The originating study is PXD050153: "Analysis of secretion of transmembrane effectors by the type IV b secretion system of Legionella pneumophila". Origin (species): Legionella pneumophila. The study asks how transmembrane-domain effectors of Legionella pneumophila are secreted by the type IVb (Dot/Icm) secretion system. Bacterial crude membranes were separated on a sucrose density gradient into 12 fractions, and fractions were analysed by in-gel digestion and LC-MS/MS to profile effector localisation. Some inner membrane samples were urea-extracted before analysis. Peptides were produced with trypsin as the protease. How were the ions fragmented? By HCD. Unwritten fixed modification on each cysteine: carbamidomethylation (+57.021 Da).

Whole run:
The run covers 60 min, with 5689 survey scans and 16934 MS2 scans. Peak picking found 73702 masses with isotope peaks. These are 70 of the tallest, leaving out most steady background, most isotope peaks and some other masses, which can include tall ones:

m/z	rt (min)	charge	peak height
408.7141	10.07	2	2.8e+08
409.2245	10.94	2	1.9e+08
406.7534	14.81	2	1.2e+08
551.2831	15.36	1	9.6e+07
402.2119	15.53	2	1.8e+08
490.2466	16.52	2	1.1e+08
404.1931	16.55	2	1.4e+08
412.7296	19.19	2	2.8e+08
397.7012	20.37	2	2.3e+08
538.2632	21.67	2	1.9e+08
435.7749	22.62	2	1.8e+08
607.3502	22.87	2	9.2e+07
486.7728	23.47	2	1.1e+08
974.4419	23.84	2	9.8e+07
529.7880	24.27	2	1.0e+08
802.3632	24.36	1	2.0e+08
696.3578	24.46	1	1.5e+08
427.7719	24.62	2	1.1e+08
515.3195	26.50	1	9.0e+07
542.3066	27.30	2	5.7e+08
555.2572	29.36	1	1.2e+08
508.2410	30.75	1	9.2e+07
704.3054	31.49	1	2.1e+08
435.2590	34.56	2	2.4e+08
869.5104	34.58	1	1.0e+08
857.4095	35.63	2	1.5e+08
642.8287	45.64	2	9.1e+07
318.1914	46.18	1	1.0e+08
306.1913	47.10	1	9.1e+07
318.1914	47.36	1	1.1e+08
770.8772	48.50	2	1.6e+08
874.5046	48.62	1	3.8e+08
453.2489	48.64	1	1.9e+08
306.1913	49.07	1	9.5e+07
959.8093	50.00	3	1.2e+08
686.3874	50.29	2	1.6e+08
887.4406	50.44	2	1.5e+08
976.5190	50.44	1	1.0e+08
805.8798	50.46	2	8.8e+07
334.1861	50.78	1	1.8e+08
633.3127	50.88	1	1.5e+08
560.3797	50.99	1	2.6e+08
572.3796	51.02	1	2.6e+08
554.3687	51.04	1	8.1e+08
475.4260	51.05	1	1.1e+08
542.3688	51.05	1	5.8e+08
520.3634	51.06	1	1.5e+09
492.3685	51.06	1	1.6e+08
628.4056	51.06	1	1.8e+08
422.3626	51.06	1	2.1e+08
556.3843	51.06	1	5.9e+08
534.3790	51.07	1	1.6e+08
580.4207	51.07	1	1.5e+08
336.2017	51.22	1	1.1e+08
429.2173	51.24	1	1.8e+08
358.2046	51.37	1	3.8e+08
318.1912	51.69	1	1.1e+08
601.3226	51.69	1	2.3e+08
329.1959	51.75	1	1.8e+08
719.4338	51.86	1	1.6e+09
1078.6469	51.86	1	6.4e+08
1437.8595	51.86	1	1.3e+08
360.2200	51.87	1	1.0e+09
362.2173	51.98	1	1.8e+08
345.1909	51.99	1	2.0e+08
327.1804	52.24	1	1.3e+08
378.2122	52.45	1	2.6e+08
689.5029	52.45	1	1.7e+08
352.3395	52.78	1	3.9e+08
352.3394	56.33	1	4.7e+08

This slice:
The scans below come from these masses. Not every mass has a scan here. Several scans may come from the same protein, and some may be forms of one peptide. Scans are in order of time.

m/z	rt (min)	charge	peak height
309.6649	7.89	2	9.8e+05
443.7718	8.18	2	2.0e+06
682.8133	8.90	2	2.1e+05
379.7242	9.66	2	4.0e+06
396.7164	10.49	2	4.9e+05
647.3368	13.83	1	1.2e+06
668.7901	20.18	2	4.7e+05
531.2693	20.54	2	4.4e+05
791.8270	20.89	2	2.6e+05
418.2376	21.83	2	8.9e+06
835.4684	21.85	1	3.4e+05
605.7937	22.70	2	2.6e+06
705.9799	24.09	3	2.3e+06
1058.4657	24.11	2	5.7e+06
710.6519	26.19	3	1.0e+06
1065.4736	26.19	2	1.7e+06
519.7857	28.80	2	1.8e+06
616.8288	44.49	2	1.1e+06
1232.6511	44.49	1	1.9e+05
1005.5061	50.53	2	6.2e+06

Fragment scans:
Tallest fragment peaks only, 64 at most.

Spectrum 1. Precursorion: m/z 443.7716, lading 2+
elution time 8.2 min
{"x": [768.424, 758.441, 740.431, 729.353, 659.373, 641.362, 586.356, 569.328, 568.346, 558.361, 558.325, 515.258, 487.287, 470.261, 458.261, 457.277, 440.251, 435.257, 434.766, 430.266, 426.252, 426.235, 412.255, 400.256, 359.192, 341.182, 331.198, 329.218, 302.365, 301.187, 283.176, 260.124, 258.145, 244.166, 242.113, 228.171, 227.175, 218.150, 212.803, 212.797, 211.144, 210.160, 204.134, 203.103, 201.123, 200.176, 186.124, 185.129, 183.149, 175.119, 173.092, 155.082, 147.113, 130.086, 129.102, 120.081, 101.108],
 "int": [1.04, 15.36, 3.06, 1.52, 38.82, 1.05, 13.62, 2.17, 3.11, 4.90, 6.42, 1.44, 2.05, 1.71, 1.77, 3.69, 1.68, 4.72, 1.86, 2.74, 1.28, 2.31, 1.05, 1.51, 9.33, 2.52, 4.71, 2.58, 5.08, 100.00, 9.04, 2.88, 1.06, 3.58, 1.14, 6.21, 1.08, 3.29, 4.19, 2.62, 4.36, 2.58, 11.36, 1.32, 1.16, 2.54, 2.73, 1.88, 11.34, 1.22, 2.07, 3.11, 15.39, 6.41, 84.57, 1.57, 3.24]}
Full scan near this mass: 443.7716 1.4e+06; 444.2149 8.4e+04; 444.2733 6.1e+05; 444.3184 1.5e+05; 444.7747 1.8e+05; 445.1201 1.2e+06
Assigned peaks:
ion	m/z
a1	101.11
y1-H2O	129.10
y1-NH3	130.09
y1	147.11
internal-PG	155.08
y2-H2O	186.12
a2	200.18
internal-VT	201.12
internal-TT	203.10
y2	204.13
b2-H2O	210.16
b2-NH3	211.14
b2	228.17
internal-TTG-H2O	242.11
internal-TGV	258.15
internal-TTG	260.12
y3-H2O	283.18
y3	301.19
b3	329.22
internal-VTTG	359.19
y4	400.26
b4-H2O	412.26
b4	430.27
precursor-H2O^2	434.77
precursor-NH3^2	435.26
y5-NH3	440.25
y5	457.28
b5-NH3	470.26
b5	487.29
y6	558.33
a6	558.36
b6-H2O	568.35
b6-NH3	569.33
b6	586.36
y7-H2O	641.36
y7	659.37
b8	740.43
y8	758.44
Peptide matches:
#1 KVTTGVPGK [99%]
Protein: ATP synthase subunit a (atpB, A0AAN5TAZ0)

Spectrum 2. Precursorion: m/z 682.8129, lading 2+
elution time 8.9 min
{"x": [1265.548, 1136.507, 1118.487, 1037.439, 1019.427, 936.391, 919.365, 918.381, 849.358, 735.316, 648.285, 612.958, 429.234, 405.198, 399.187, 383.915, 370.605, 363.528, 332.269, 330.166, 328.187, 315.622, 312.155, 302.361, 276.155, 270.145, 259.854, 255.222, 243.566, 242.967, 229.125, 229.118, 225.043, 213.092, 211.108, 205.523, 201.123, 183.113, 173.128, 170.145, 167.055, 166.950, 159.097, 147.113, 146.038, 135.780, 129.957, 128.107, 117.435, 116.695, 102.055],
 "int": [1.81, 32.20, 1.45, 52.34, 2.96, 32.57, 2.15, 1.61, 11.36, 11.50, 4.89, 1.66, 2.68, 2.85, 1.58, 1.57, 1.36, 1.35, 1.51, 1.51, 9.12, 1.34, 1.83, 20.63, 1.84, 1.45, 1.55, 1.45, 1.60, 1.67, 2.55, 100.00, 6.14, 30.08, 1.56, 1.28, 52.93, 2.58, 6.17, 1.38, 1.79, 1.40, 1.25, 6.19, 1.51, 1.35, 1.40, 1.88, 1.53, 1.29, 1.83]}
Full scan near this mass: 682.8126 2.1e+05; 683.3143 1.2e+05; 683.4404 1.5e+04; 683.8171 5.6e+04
Assigned peaks:
ion	m/z
immonium E	102.06
y1	147.11
a2	201.12
b2-H2O	211.11
b2	229.12
y2	276.16
internal-EVT-H2O	312.16
b3	328.19
internal-EVT	330.17
y3	405.20
b4	429.23
y5	648.29
y6	735.32
y7	849.36
y8-H2O	918.38
y8-NH3	919.37
y8	936.39
y9-H2O	1019.43
y9	1037.44
y10-H2O	1118.49
y10	1136.51
y11	1265.55
Peptide matches:
#1 VEVTSNSNEEEK [99%]
Protein: Small ribosomal subunit protein uS2 (rpsB, Q5ZUS8)

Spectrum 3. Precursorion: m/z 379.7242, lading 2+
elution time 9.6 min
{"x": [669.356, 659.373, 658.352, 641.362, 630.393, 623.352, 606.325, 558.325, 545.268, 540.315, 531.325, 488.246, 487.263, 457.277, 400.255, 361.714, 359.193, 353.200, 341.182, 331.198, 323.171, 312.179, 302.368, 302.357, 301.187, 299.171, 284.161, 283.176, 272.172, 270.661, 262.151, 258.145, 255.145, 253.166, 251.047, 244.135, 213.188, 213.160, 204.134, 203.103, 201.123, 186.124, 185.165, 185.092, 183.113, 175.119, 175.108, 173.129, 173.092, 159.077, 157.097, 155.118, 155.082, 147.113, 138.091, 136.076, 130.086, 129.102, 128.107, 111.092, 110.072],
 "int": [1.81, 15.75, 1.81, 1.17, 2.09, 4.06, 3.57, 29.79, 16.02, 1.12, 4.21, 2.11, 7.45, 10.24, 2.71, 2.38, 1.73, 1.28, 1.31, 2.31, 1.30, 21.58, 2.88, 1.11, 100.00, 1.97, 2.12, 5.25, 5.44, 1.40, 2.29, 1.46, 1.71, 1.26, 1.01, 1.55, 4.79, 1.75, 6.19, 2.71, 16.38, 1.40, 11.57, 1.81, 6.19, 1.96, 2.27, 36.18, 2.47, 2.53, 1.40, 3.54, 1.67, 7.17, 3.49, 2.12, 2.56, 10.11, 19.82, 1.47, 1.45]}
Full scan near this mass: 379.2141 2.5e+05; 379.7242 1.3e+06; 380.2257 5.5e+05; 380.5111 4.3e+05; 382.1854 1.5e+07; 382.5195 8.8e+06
Against scan 1, this peptide measures about 128.09 Da lighter. The peaks in common include that scan's y1, y2, y3, y4, y5, y6 and y7. Moved by the same mass: that scan's b3 to 201.12 (b2 here), b5 to 359.19 (b4 here).
Assigned peaks:
ion	m/z
y1-H2O	129.10
y1-NH3	130.09
y1	147.11
internal-PG	155.08
internal-GV	157.10
internal-TG	159.08
a2	173.13
internal-TT-CO	175.11
b2-H2O	183.11
internal-TT-H2O	185.09
y2-H2O	186.12
b2	201.12
internal-TT	203.10
y2	204.13
internal-TGV	258.15
y6-H2O^2	270.66
y3-H2O	283.18
b3-H2O	284.16
y3	301.19
a4	331.20
b4-H2O	341.18
b4	359.19
y4	400.26
y5	457.28
y6-H2O	540.32
y6	558.33
y7-H2O	641.36
y7	659.37
Peptide matches:
#1 VTTGVPGK [99%]
Protein: ATP synthase subunit a (atpB, A0AAN5TAZ0)

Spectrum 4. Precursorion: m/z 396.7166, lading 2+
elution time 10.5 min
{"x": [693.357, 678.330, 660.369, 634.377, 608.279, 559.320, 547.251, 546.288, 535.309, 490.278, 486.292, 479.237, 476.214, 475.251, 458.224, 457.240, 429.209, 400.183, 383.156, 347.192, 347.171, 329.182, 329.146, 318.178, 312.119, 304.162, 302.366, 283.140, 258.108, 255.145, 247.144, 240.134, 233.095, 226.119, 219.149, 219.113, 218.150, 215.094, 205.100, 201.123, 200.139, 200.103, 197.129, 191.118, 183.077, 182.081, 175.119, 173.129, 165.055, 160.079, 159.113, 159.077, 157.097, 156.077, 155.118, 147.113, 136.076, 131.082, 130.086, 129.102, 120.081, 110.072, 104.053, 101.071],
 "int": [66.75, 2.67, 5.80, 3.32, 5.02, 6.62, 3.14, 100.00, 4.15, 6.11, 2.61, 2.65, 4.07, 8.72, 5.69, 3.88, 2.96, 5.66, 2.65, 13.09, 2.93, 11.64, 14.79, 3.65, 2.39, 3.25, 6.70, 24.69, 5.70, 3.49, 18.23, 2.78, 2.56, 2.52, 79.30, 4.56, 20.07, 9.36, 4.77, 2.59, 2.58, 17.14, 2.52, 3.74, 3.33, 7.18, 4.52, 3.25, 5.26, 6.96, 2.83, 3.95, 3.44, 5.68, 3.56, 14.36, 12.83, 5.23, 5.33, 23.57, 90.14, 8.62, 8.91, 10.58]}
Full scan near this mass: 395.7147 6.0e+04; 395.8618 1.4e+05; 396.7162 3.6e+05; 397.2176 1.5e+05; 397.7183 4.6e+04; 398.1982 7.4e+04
Assigned peaks:
ion	m/z
immonium Q	101.07
immonium F	120.08
y1-H2O	129.10
y1-NH3	130.09
y1	147.11
internal-FA-CO	191.12
internal-AQ	200.10
y2-H2O	200.14
y2-NH3	201.12
y2	218.15
internal-FA	219.11
a2	219.15
b2	247.14
internal-QE	258.11
b3	318.18
internal-AQE	329.15
y3-H2O	329.18
internal-FAQ	347.17
y3	347.19
internal-AQEA	400.18
b4-NH3	429.21
y4-H2O	457.24
y4-NH3	458.22
y4	475.25
internal-FAQE	476.21
y5	546.29
y6	693.36
Peptide matches:
#1 VFAQEAK [99%]
Protein: Protein translocase subunit SecE (secE, A0A129GB79)

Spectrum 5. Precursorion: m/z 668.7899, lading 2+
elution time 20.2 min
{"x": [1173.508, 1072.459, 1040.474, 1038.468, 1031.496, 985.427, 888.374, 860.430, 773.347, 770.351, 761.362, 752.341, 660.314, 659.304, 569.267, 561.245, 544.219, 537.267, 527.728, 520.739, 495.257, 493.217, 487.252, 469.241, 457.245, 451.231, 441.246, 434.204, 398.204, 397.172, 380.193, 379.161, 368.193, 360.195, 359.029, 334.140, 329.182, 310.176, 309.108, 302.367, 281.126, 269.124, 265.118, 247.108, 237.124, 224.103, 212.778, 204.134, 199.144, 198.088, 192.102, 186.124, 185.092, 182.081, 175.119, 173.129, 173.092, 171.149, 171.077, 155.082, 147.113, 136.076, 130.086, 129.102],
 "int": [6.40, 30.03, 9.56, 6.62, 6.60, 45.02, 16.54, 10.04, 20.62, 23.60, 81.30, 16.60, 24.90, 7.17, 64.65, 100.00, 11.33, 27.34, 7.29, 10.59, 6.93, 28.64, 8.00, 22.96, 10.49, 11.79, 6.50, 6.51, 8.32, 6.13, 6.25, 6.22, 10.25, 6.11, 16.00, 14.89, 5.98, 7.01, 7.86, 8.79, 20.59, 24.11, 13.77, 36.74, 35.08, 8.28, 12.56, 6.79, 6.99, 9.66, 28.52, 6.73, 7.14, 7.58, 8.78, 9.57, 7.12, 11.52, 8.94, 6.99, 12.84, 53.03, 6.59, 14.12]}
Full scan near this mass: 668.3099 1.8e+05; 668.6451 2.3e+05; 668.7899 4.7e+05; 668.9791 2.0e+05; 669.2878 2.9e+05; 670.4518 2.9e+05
Assigned peaks:
ion	m/z
y1-H2O	129.10
y1-NH3	130.09
immonium Y	136.08
y1	147.11
a2	237.12
b2-H2O	247.11
b2	265.12
y2	310.18
b3-H2O	334.14
y3	457.25
y8^2	493.22
y9-H2O^2	527.73
y5	659.30
y6	773.35
y7	888.37
y8	985.43
y9	1072.46
y10	1173.51
Peptide matches:
#1 YTSPDNSDFYK [99%]
Protein: Dot/Icm T4SS effector Lem14 (lem14, A0AAN5KNH6)

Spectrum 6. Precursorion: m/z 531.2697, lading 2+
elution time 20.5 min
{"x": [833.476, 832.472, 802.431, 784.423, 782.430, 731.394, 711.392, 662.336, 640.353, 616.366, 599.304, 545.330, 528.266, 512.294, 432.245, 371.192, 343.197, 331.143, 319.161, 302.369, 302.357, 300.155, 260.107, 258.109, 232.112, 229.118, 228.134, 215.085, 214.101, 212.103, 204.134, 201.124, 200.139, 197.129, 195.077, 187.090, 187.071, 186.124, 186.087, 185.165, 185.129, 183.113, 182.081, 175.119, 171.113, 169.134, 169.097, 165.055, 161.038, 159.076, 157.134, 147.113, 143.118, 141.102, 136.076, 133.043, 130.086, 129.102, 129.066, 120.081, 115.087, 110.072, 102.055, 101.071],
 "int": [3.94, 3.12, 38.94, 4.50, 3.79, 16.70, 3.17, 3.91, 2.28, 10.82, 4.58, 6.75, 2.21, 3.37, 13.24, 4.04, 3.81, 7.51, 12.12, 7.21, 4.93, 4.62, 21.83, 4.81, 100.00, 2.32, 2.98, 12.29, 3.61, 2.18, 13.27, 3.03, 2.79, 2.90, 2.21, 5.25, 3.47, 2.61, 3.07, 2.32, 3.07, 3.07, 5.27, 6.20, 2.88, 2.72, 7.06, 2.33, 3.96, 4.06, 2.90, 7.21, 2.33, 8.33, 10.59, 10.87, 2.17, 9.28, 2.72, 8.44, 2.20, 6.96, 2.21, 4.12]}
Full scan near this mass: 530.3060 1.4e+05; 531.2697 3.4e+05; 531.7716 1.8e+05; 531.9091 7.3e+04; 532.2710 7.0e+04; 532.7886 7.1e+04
Assigned peaks:
ion	m/z
y1-H2O	129.10
y1-NH3	130.09
a1	133.04
internal-VA-CO	143.12
y1	147.11
internal-AI-CO	157.13
internal-AD-CO	159.08
internal-VA	171.11
internal-AI	185.13
y2-H2O	186.12
internal-AD	187.07
internal-LD-CO	201.12
y2	204.13
internal-LD	229.12
a2	232.11
internal-ADA	258.11
b2	260.11
internal-DAI	300.16
y3	319.16
b3	331.14
internal-ADAI	371.19
y4	432.25
y5	545.33
y6	616.37
y7	731.39
y8-H2O	784.42
y8	802.43
Peptide matches:
#1 CVADAILDGK [99%]
Protein: Small ribosomal subunit protein uS2 (rpsB, Q5ZUS8)

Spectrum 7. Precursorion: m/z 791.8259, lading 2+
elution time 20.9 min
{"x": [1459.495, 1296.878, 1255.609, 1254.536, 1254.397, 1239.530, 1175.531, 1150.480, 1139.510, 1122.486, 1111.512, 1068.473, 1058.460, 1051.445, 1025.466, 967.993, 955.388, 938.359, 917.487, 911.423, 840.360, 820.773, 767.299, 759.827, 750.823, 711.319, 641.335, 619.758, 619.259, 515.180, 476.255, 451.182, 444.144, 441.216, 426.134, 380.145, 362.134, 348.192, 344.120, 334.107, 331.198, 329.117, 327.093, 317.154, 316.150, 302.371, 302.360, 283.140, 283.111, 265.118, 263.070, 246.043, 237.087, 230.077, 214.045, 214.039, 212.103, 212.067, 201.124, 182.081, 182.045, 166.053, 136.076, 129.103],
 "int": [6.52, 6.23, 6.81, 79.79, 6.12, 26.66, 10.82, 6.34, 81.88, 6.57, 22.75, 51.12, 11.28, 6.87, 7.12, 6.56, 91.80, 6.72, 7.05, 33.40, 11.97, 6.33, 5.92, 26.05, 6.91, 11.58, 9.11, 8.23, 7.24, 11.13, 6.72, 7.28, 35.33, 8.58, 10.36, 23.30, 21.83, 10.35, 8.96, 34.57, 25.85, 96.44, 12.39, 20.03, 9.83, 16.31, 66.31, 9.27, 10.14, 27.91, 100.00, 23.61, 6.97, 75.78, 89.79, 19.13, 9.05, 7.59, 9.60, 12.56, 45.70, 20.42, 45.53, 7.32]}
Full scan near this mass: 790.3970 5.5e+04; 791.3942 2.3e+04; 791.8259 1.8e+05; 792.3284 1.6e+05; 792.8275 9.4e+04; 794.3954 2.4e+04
Assigned peaks:
ion	m/z
immonium Y	136.08
y1	182.08
b2-H2O	212.07
internal-NP	212.10
b2	230.08
internal-DM(+15.99)	263.07
y2-CH4SO	265.12
b3-NH3	327.09
y2	329.12
internal-ADM(+15.99)	334.11
b3	344.12
y3-CH4SO	380.15
y3-H2O	426.13
y3	444.14
y4-CH4SO	451.18
y4	515.18
b11-NH3^2	619.26
b11-NH3^2 M+1	619.76
b6	711.32
precursor-CH4SO^2	759.83
b7	840.36
b8-NH3	938.36
b8	955.39
b9-NH3	1051.45
b9	1068.47
a10	1111.51
b10-NH3	1122.49
b10	1139.51
y10-CH4SO	1175.53
y10	1239.53
b11	1254.54
Peptide matches:
#1 DNNPNREDLADM(+15.99)Y [99%]
Protein: Dot/Icm T4SS effector Lem14 (lem14, A0AAN5KNH6)

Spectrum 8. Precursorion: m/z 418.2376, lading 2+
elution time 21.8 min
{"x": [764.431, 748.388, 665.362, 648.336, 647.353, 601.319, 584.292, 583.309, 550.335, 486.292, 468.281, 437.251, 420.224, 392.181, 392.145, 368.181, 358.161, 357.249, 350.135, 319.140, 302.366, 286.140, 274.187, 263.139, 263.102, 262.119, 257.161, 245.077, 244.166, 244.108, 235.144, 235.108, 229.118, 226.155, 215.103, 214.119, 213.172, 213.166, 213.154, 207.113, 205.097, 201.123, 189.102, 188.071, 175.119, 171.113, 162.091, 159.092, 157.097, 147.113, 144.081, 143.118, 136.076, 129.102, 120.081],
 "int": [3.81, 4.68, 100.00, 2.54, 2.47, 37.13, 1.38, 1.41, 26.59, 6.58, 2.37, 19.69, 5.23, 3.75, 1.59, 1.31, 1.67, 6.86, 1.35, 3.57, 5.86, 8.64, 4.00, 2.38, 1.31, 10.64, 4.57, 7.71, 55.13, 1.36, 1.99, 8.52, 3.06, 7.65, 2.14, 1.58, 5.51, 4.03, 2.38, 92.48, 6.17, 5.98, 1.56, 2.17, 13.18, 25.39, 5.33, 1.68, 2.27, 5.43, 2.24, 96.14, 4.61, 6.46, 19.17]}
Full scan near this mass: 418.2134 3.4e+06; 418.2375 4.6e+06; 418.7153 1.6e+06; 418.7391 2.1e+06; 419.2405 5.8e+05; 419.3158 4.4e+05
Assigned peaks:
ion	m/z
immonium Y	136.08
a2	143.12
b2	171.11
y1	175.12
internal-DI-CO	201.12
internal-VD	215.10
internal-DI	229.12
internal-YV-CO	235.14
y2-NH3	257.16
internal-YV	263.14
y2	274.19
b3	286.14
internal-DIY	392.18
y3-NH3	420.22
y3	437.25
y4	550.34
y5-H2O	647.35
y5-NH3	648.34
y5	665.36
y6	764.43
Peptide matches:
#1 AVDIYVR [99%]
Protein: Small ribosomal subunit protein uS2 (rpsB, Q5ZUS8)
Probable second peptide in the scan: SFDELPK, charge 2, m/z 418.21; its peaks: y1 147.11, b2 235.11, y2 244.17, b3 350.14, y3 357.25, y4 486.29, y5 601.32, y6 748.39

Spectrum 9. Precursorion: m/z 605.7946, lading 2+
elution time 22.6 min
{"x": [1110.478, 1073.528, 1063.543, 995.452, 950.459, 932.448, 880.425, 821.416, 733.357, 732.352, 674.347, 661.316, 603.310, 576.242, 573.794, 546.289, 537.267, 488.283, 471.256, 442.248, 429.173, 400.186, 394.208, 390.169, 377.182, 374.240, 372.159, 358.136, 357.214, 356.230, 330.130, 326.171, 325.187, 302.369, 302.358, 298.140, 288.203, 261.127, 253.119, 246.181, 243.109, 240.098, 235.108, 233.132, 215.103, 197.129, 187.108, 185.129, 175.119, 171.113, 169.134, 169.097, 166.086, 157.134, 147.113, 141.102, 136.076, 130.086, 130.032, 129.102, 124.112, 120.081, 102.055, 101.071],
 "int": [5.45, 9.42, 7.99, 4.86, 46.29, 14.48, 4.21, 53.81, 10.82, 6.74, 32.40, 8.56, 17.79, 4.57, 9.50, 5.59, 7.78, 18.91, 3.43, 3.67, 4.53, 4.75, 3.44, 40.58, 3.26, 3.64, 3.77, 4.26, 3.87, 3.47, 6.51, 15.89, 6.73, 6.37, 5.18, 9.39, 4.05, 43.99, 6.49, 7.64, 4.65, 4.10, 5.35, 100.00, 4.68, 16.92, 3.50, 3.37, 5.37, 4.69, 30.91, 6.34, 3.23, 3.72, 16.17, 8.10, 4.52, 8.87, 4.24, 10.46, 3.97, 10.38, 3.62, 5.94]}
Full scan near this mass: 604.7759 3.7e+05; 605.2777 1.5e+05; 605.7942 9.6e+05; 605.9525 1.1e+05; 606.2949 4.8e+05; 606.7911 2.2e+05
Assigned peaks:
ion	m/z
immonium Q	101.07
immonium E	102.06
immonium F	120.08
y1-H2O	129.10
y1-NH3	130.09
y1	147.11
b2-CH4SO	197.13
a2	233.13
internal-NQ	243.11
y2	246.18
b2	261.13
b3-CH4SO	326.17
y3-H2O	356.23
y3-NH3	357.21
internal-DNQ	358.14
b3-H2O	372.16
y3	374.24
b3	390.17
internal-ADNQ	429.17
y4-NH3	471.26
y4	488.28
precursor-CH4SO^2	573.79
y5	603.31
y6	674.35
y7	821.42
y8-H2O	932.45
y8	950.46
y9	1063.54
Peptide matches:
#1 M(+15.99)LEFADNQVK [99%]
Protein: ATP synthase subunit a (atpB, A0AAN5TAZ0)

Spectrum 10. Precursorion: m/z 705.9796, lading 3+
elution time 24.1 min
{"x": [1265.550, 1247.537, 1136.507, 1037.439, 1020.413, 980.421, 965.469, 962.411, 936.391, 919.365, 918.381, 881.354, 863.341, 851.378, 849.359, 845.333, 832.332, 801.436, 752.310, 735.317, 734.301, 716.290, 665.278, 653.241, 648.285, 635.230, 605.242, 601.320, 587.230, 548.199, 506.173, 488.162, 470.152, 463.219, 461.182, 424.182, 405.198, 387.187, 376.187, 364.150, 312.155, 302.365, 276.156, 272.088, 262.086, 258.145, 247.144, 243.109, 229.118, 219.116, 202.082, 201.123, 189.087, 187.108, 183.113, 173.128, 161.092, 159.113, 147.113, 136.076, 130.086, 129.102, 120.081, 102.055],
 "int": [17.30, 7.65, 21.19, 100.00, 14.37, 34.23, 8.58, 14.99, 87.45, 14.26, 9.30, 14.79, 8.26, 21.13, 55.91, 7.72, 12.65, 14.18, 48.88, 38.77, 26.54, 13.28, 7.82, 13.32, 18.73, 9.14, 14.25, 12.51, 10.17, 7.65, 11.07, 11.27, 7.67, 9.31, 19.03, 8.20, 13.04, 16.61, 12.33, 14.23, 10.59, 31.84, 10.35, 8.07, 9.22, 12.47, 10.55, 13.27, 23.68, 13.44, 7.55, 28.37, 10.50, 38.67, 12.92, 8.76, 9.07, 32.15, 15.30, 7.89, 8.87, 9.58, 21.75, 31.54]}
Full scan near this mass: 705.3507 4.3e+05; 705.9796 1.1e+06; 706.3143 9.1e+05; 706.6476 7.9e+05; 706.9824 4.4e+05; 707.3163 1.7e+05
Against scan 2, the neutral mass is about 751.31 Da heavier. Shared peaks include that scan's y3, y5, y6, y7, y8, y9, y10 and y11. Shifted by that mass: scan 2's b2 to 980.42 (b9 here).
Assigned peaks:
ion	m/z
immonium E	102.06
immonium F	120.08
y1-H2O	129.10
y1-NH3	130.09
y1	147.11
a2	159.11
internal-TS-CO	161.09
internal-VT-CO	173.13
internal-VT-H2O	183.11
b2	187.11
internal-TS	189.09
internal-VT	201.12
internal-SN	202.08
internal-VE	229.12
internal-FV	247.14
y2-H2O	258.15
y2	276.16
internal-SEF	364.15
internal-EFV	376.19
y3-H2O	387.19
y3	405.20
internal-SEFV	463.22
b6-H2O	587.23
b6	605.24
y5	648.29
b7-H2O	734.30
y6	735.32
b7	752.31
y7-NH3	832.33
y7	849.36
b8	851.38
y8-H2O	918.38
y8-NH3	919.37
y8	936.39
b9-H2O	962.41
b9	980.42
y9-NH3	1020.41
y9	1037.44
y10	1136.51
y11-H2O	1247.54
y11	1265.55
Peptide matches:
#1 VSSDSEFVEVTSNSNEEEK [99%]
Protein: Small ribosomal subunit protein uS2 (rpsB, Q5ZUS8)

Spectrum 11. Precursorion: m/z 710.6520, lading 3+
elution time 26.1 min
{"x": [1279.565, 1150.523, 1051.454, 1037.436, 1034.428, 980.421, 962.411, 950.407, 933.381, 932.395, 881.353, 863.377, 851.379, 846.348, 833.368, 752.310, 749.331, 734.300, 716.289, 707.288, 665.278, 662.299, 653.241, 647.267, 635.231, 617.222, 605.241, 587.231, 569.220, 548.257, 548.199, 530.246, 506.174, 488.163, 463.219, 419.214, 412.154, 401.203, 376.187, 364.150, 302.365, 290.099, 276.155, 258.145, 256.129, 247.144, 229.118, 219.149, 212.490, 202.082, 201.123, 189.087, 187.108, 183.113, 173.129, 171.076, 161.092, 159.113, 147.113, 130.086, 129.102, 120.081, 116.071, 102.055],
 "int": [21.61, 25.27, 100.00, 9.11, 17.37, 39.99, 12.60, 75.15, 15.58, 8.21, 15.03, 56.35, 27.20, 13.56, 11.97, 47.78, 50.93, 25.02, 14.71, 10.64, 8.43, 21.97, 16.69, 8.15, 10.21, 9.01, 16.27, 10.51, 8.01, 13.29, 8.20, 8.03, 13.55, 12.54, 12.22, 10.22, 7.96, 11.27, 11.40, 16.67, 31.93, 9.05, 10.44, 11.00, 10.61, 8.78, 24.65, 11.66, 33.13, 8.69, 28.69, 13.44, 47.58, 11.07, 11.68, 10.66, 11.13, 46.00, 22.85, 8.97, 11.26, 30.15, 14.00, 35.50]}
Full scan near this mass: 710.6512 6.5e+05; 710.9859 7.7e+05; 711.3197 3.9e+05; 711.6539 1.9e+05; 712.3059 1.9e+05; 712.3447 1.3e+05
Against scan 10, this peptide measures about 14.02 Da heavier. Recurring here: scan 10's b2, b6, b7, b8, b9, y1 and y2. Moved by the same mass: that scan's y3 to 419.21, y5 to 662.30, y6 to 749.33, y7 to 863.38, y8 to 950.41.
Assigned peaks:
ion	m/z
immonium E	102.06
immonium F	120.08
y1-H2O	129.10
y1-NH3	130.09
y1	147.11
a2	159.11
internal-TS-CO	161.09
internal-TS-H2O	171.08
internal-VT-CO	173.13
internal-VT-H2O	183.11
b2	187.11
internal-TS	189.09
internal-VT	201.12
internal-SN	202.08
internal-FV-CO	219.15
internal-VE	229.12
internal-FV	247.14
b3-H2O	256.13
y2-H2O	258.15
y2	276.16
internal-SSD	290.10
internal-SEF	364.15
internal-EFV	376.19
y3-H2O	401.20
y3	419.21
internal-SEFV	463.22
y4-H2O	530.25
y4	548.26
b6-H2O	587.23
b6	605.24
y5	662.30
b7-H2O	734.30
y6	749.33
b7	752.31
b8-H2O	833.37
y7-NH3	846.35
b8	851.38
y7	863.38
y8-H2O	932.40
y8-NH3	933.38
y8	950.41
b9-H2O	962.41
b9	980.42
y9-NH3	1034.43
y9	1051.45
y10	1150.52
y11	1279.57
Peptide matches:
#1 VSSDSEFVEVTSNSNEE(+14.02)EK [90%]
Protein: Small ribosomal subunit protein uS2 (rpsB, Q5ZUS8)

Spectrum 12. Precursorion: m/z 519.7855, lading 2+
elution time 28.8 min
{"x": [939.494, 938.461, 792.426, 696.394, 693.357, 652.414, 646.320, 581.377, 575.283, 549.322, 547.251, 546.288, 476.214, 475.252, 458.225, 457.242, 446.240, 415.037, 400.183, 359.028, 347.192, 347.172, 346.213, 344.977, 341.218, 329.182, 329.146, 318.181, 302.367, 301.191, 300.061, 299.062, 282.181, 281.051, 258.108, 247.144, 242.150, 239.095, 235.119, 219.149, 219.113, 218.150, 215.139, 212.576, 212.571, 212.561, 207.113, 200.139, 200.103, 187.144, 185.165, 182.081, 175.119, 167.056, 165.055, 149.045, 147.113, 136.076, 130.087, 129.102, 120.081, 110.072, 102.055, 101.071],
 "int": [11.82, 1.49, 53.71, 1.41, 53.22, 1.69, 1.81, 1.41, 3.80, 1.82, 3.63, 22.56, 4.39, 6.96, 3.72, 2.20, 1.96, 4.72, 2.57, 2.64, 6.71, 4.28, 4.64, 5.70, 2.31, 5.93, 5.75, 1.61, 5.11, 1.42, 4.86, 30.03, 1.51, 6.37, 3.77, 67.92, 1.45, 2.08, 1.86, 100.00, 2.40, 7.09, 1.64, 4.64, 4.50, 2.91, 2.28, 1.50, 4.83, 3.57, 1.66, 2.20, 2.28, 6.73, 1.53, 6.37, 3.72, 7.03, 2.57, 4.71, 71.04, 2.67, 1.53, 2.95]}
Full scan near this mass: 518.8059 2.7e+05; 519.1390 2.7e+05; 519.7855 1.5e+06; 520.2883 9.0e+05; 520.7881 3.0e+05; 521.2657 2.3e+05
Against scan 4, this peptide measures about 246.14 Da heavier. The peaks in common include that scan's b2, y1, y2, y3, y4, y5 and y6.
Assigned peaks:
ion	m/z
immonium Q	101.07
immonium E	102.06
immonium F	120.08
y1-H2O	129.10
y1-NH3	130.09
y1	147.11
internal-AQ	200.10
y2-H2O	200.14
y2	218.15
internal-FA	219.11
a2	219.15
b2	247.14
internal-QE	258.11
internal-VFA	318.18
internal-AQE	329.15
y3-H2O	329.18
b3	346.21
internal-FAQ	347.17
y3	347.19
internal-AQEA	400.18
internal-VFAQ	446.24
y4-H2O	457.24
y4-NH3	458.23
y4	475.25
internal-FAQE	476.21
y5	546.29
y6	693.36
y7	792.43
y8	939.49
Peptide matches:
#1 VFVFAQEAK [99%]
Protein: Protein translocase subunit SecE (secE, A0A129GB79)

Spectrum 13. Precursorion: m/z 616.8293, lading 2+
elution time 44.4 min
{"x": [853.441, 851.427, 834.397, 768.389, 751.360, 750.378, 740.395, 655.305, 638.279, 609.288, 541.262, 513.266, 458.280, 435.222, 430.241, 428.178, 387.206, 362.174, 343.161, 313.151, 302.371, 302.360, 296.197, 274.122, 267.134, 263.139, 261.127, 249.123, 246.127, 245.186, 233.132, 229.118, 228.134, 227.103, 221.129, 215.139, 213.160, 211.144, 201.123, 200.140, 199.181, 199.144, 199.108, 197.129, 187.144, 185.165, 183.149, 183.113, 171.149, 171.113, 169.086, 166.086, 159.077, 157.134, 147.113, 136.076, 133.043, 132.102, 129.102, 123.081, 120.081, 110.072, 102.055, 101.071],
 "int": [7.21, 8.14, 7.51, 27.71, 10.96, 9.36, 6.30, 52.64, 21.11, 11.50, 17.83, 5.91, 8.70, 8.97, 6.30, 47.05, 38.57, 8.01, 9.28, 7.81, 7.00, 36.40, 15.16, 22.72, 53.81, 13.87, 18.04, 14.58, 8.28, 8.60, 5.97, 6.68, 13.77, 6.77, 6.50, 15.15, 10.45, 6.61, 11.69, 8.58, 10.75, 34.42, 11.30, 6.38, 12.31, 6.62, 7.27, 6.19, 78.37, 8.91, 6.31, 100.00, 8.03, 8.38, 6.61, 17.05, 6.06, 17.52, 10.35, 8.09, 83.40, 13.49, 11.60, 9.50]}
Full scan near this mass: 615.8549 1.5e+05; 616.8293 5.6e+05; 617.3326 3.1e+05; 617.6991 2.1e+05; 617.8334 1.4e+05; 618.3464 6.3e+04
Assigned peaks:
ion	m/z
immonium F	120.08
y1	166.09
a2	171.15
b2	199.14
y2-H2O	249.12
y2	267.13
b3	296.20
internal-PTN	313.15
internal-NDL	343.16
internal-PTND	428.18
internal-PTNDL	541.26
b6-NH3	609.29
internal-PTNDLN	655.31
b8	853.44
Peptide matches:
#1 VVPTNDLNLTF [99%]
Protein: ATP synthase subunit a (atpB, A0AAN5TAZ0)

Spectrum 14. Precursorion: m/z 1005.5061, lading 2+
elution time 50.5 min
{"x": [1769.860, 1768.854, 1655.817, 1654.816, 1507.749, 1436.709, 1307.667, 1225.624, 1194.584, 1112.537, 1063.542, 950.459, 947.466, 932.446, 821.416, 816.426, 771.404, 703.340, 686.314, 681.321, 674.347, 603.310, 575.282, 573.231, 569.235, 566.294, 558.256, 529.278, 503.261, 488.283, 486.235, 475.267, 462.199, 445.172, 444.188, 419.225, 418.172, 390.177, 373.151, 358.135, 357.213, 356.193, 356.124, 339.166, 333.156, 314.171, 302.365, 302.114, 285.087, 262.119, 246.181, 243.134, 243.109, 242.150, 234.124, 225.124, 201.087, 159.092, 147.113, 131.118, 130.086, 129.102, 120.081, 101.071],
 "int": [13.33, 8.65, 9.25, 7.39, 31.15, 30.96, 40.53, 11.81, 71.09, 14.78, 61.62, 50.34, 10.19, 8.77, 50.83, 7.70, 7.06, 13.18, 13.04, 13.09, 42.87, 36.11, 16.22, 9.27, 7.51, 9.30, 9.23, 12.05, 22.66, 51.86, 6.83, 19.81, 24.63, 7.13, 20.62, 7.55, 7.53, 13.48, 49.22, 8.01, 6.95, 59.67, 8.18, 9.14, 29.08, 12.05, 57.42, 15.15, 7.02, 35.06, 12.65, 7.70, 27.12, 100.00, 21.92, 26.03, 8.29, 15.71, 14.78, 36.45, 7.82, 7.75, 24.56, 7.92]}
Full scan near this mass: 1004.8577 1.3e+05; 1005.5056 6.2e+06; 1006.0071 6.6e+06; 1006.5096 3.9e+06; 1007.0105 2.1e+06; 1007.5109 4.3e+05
Against scan 9, this peptide measures about 799.42 Da heavier. Shared peaks include scan 9's y1, y2, y4, y5, y6, y7, y8 and y9.
Assigned peaks:
ion	m/z
immonium Q	101.07
immonium F	120.08
y1-H2O	129.10
y1-NH3	130.09
y1	147.11
internal-AE	201.09
b2-NH3	225.12
internal-NF-CO	234.12
b2	242.15
internal-QN	243.11
internal-EL	243.13
y2	246.18
internal-NF	262.12
internal-AEL	314.17
internal-NFA	333.16
b3-NH3	339.17
b3	356.19
y3-NH3	357.21
internal-DNQ	358.14
internal-QNF	390.18
internal-NFAE	462.20
a4	475.27
b4-NH3	486.24
y4	488.28
b4	503.26
y5	603.31
y6	674.35
b6-NH3	686.31
b6	703.34
b7	816.43
y7	821.42
y8-H2O	932.45
b8	947.47
y8	950.46
y9	1063.54
y10	1194.58
y11	1307.67
y12	1436.71
y13	1507.75
y14	1654.82
y14 M+1	1655.82
y15	1768.85
y15 M+1	1769.86
Peptide matches:
#1 LQNFAELMLEFADNQVK [99%]
Protein: ATP synthase subunit a (atpB, A0AAN5TAZ0)

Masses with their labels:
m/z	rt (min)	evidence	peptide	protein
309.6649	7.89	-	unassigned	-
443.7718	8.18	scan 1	KVTTGVPGK	atpB
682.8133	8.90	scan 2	VEVTSNSNEEEK	rpsB
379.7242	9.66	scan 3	VTTGVPGK	atpB
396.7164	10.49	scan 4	VFAQEAK	secE
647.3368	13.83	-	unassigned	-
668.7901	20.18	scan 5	YTSPDNSDFYK	lem14
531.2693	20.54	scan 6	CVADAILDGK	rpsB
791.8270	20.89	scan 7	DNNPNREDLADM(+15.99)Y	lem14
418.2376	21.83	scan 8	AVDIYVR	rpsB
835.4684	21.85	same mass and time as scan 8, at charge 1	AVDIYVR	rpsB
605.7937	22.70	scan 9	M(+15.99)LEFADNQVK	atpB
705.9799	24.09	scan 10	VSSDSEFVEVTSNSNEEEK	rpsB
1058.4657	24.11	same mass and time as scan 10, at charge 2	VSSDSEFVEVTSNSNEEEK	rpsB
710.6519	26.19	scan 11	VSSDSEFVEVTSNSNEE(+14.02)EK	rpsB
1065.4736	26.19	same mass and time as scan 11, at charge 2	VSSDSEFVEVTSNSNEE(+14.02)EK	rpsB
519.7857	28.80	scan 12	VFVFAQEAK	secE
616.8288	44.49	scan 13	VVPTNDLNLTF	atpB
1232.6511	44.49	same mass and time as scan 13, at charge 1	VVPTNDLNLTF	atpB
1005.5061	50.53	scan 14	LQNFAELMLEFADNQVK	atpB

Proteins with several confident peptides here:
- Scans 1, 3, 9, 13 and 14: 5 peptides of ATP synthase subunit a (atpB, A0AAN5TAZ0). These scans cover residues 75-100 and 149-159 of its 292 residues.
- Scans 2, 6, 8, 10 and 11: 4 peptides of Small ribosomal subunit protein uS2 (rpsB, Q5ZUS8). These scans cover residues 209-225 and 233-251 of its 254 residues.
- Scans 4 and 12: 2 peptides of Protein translocase subunit SecE (secE, A0A129GB79). These scans cover residues 65-73 of its 123 residues.
- Scans 5 and 7: 2 peptides of Dot/Icm T4SS effector Lem14 (lem14, A0AAN5KNH6). These scans cover residues 93-103 and 114-126 of its 220 residues.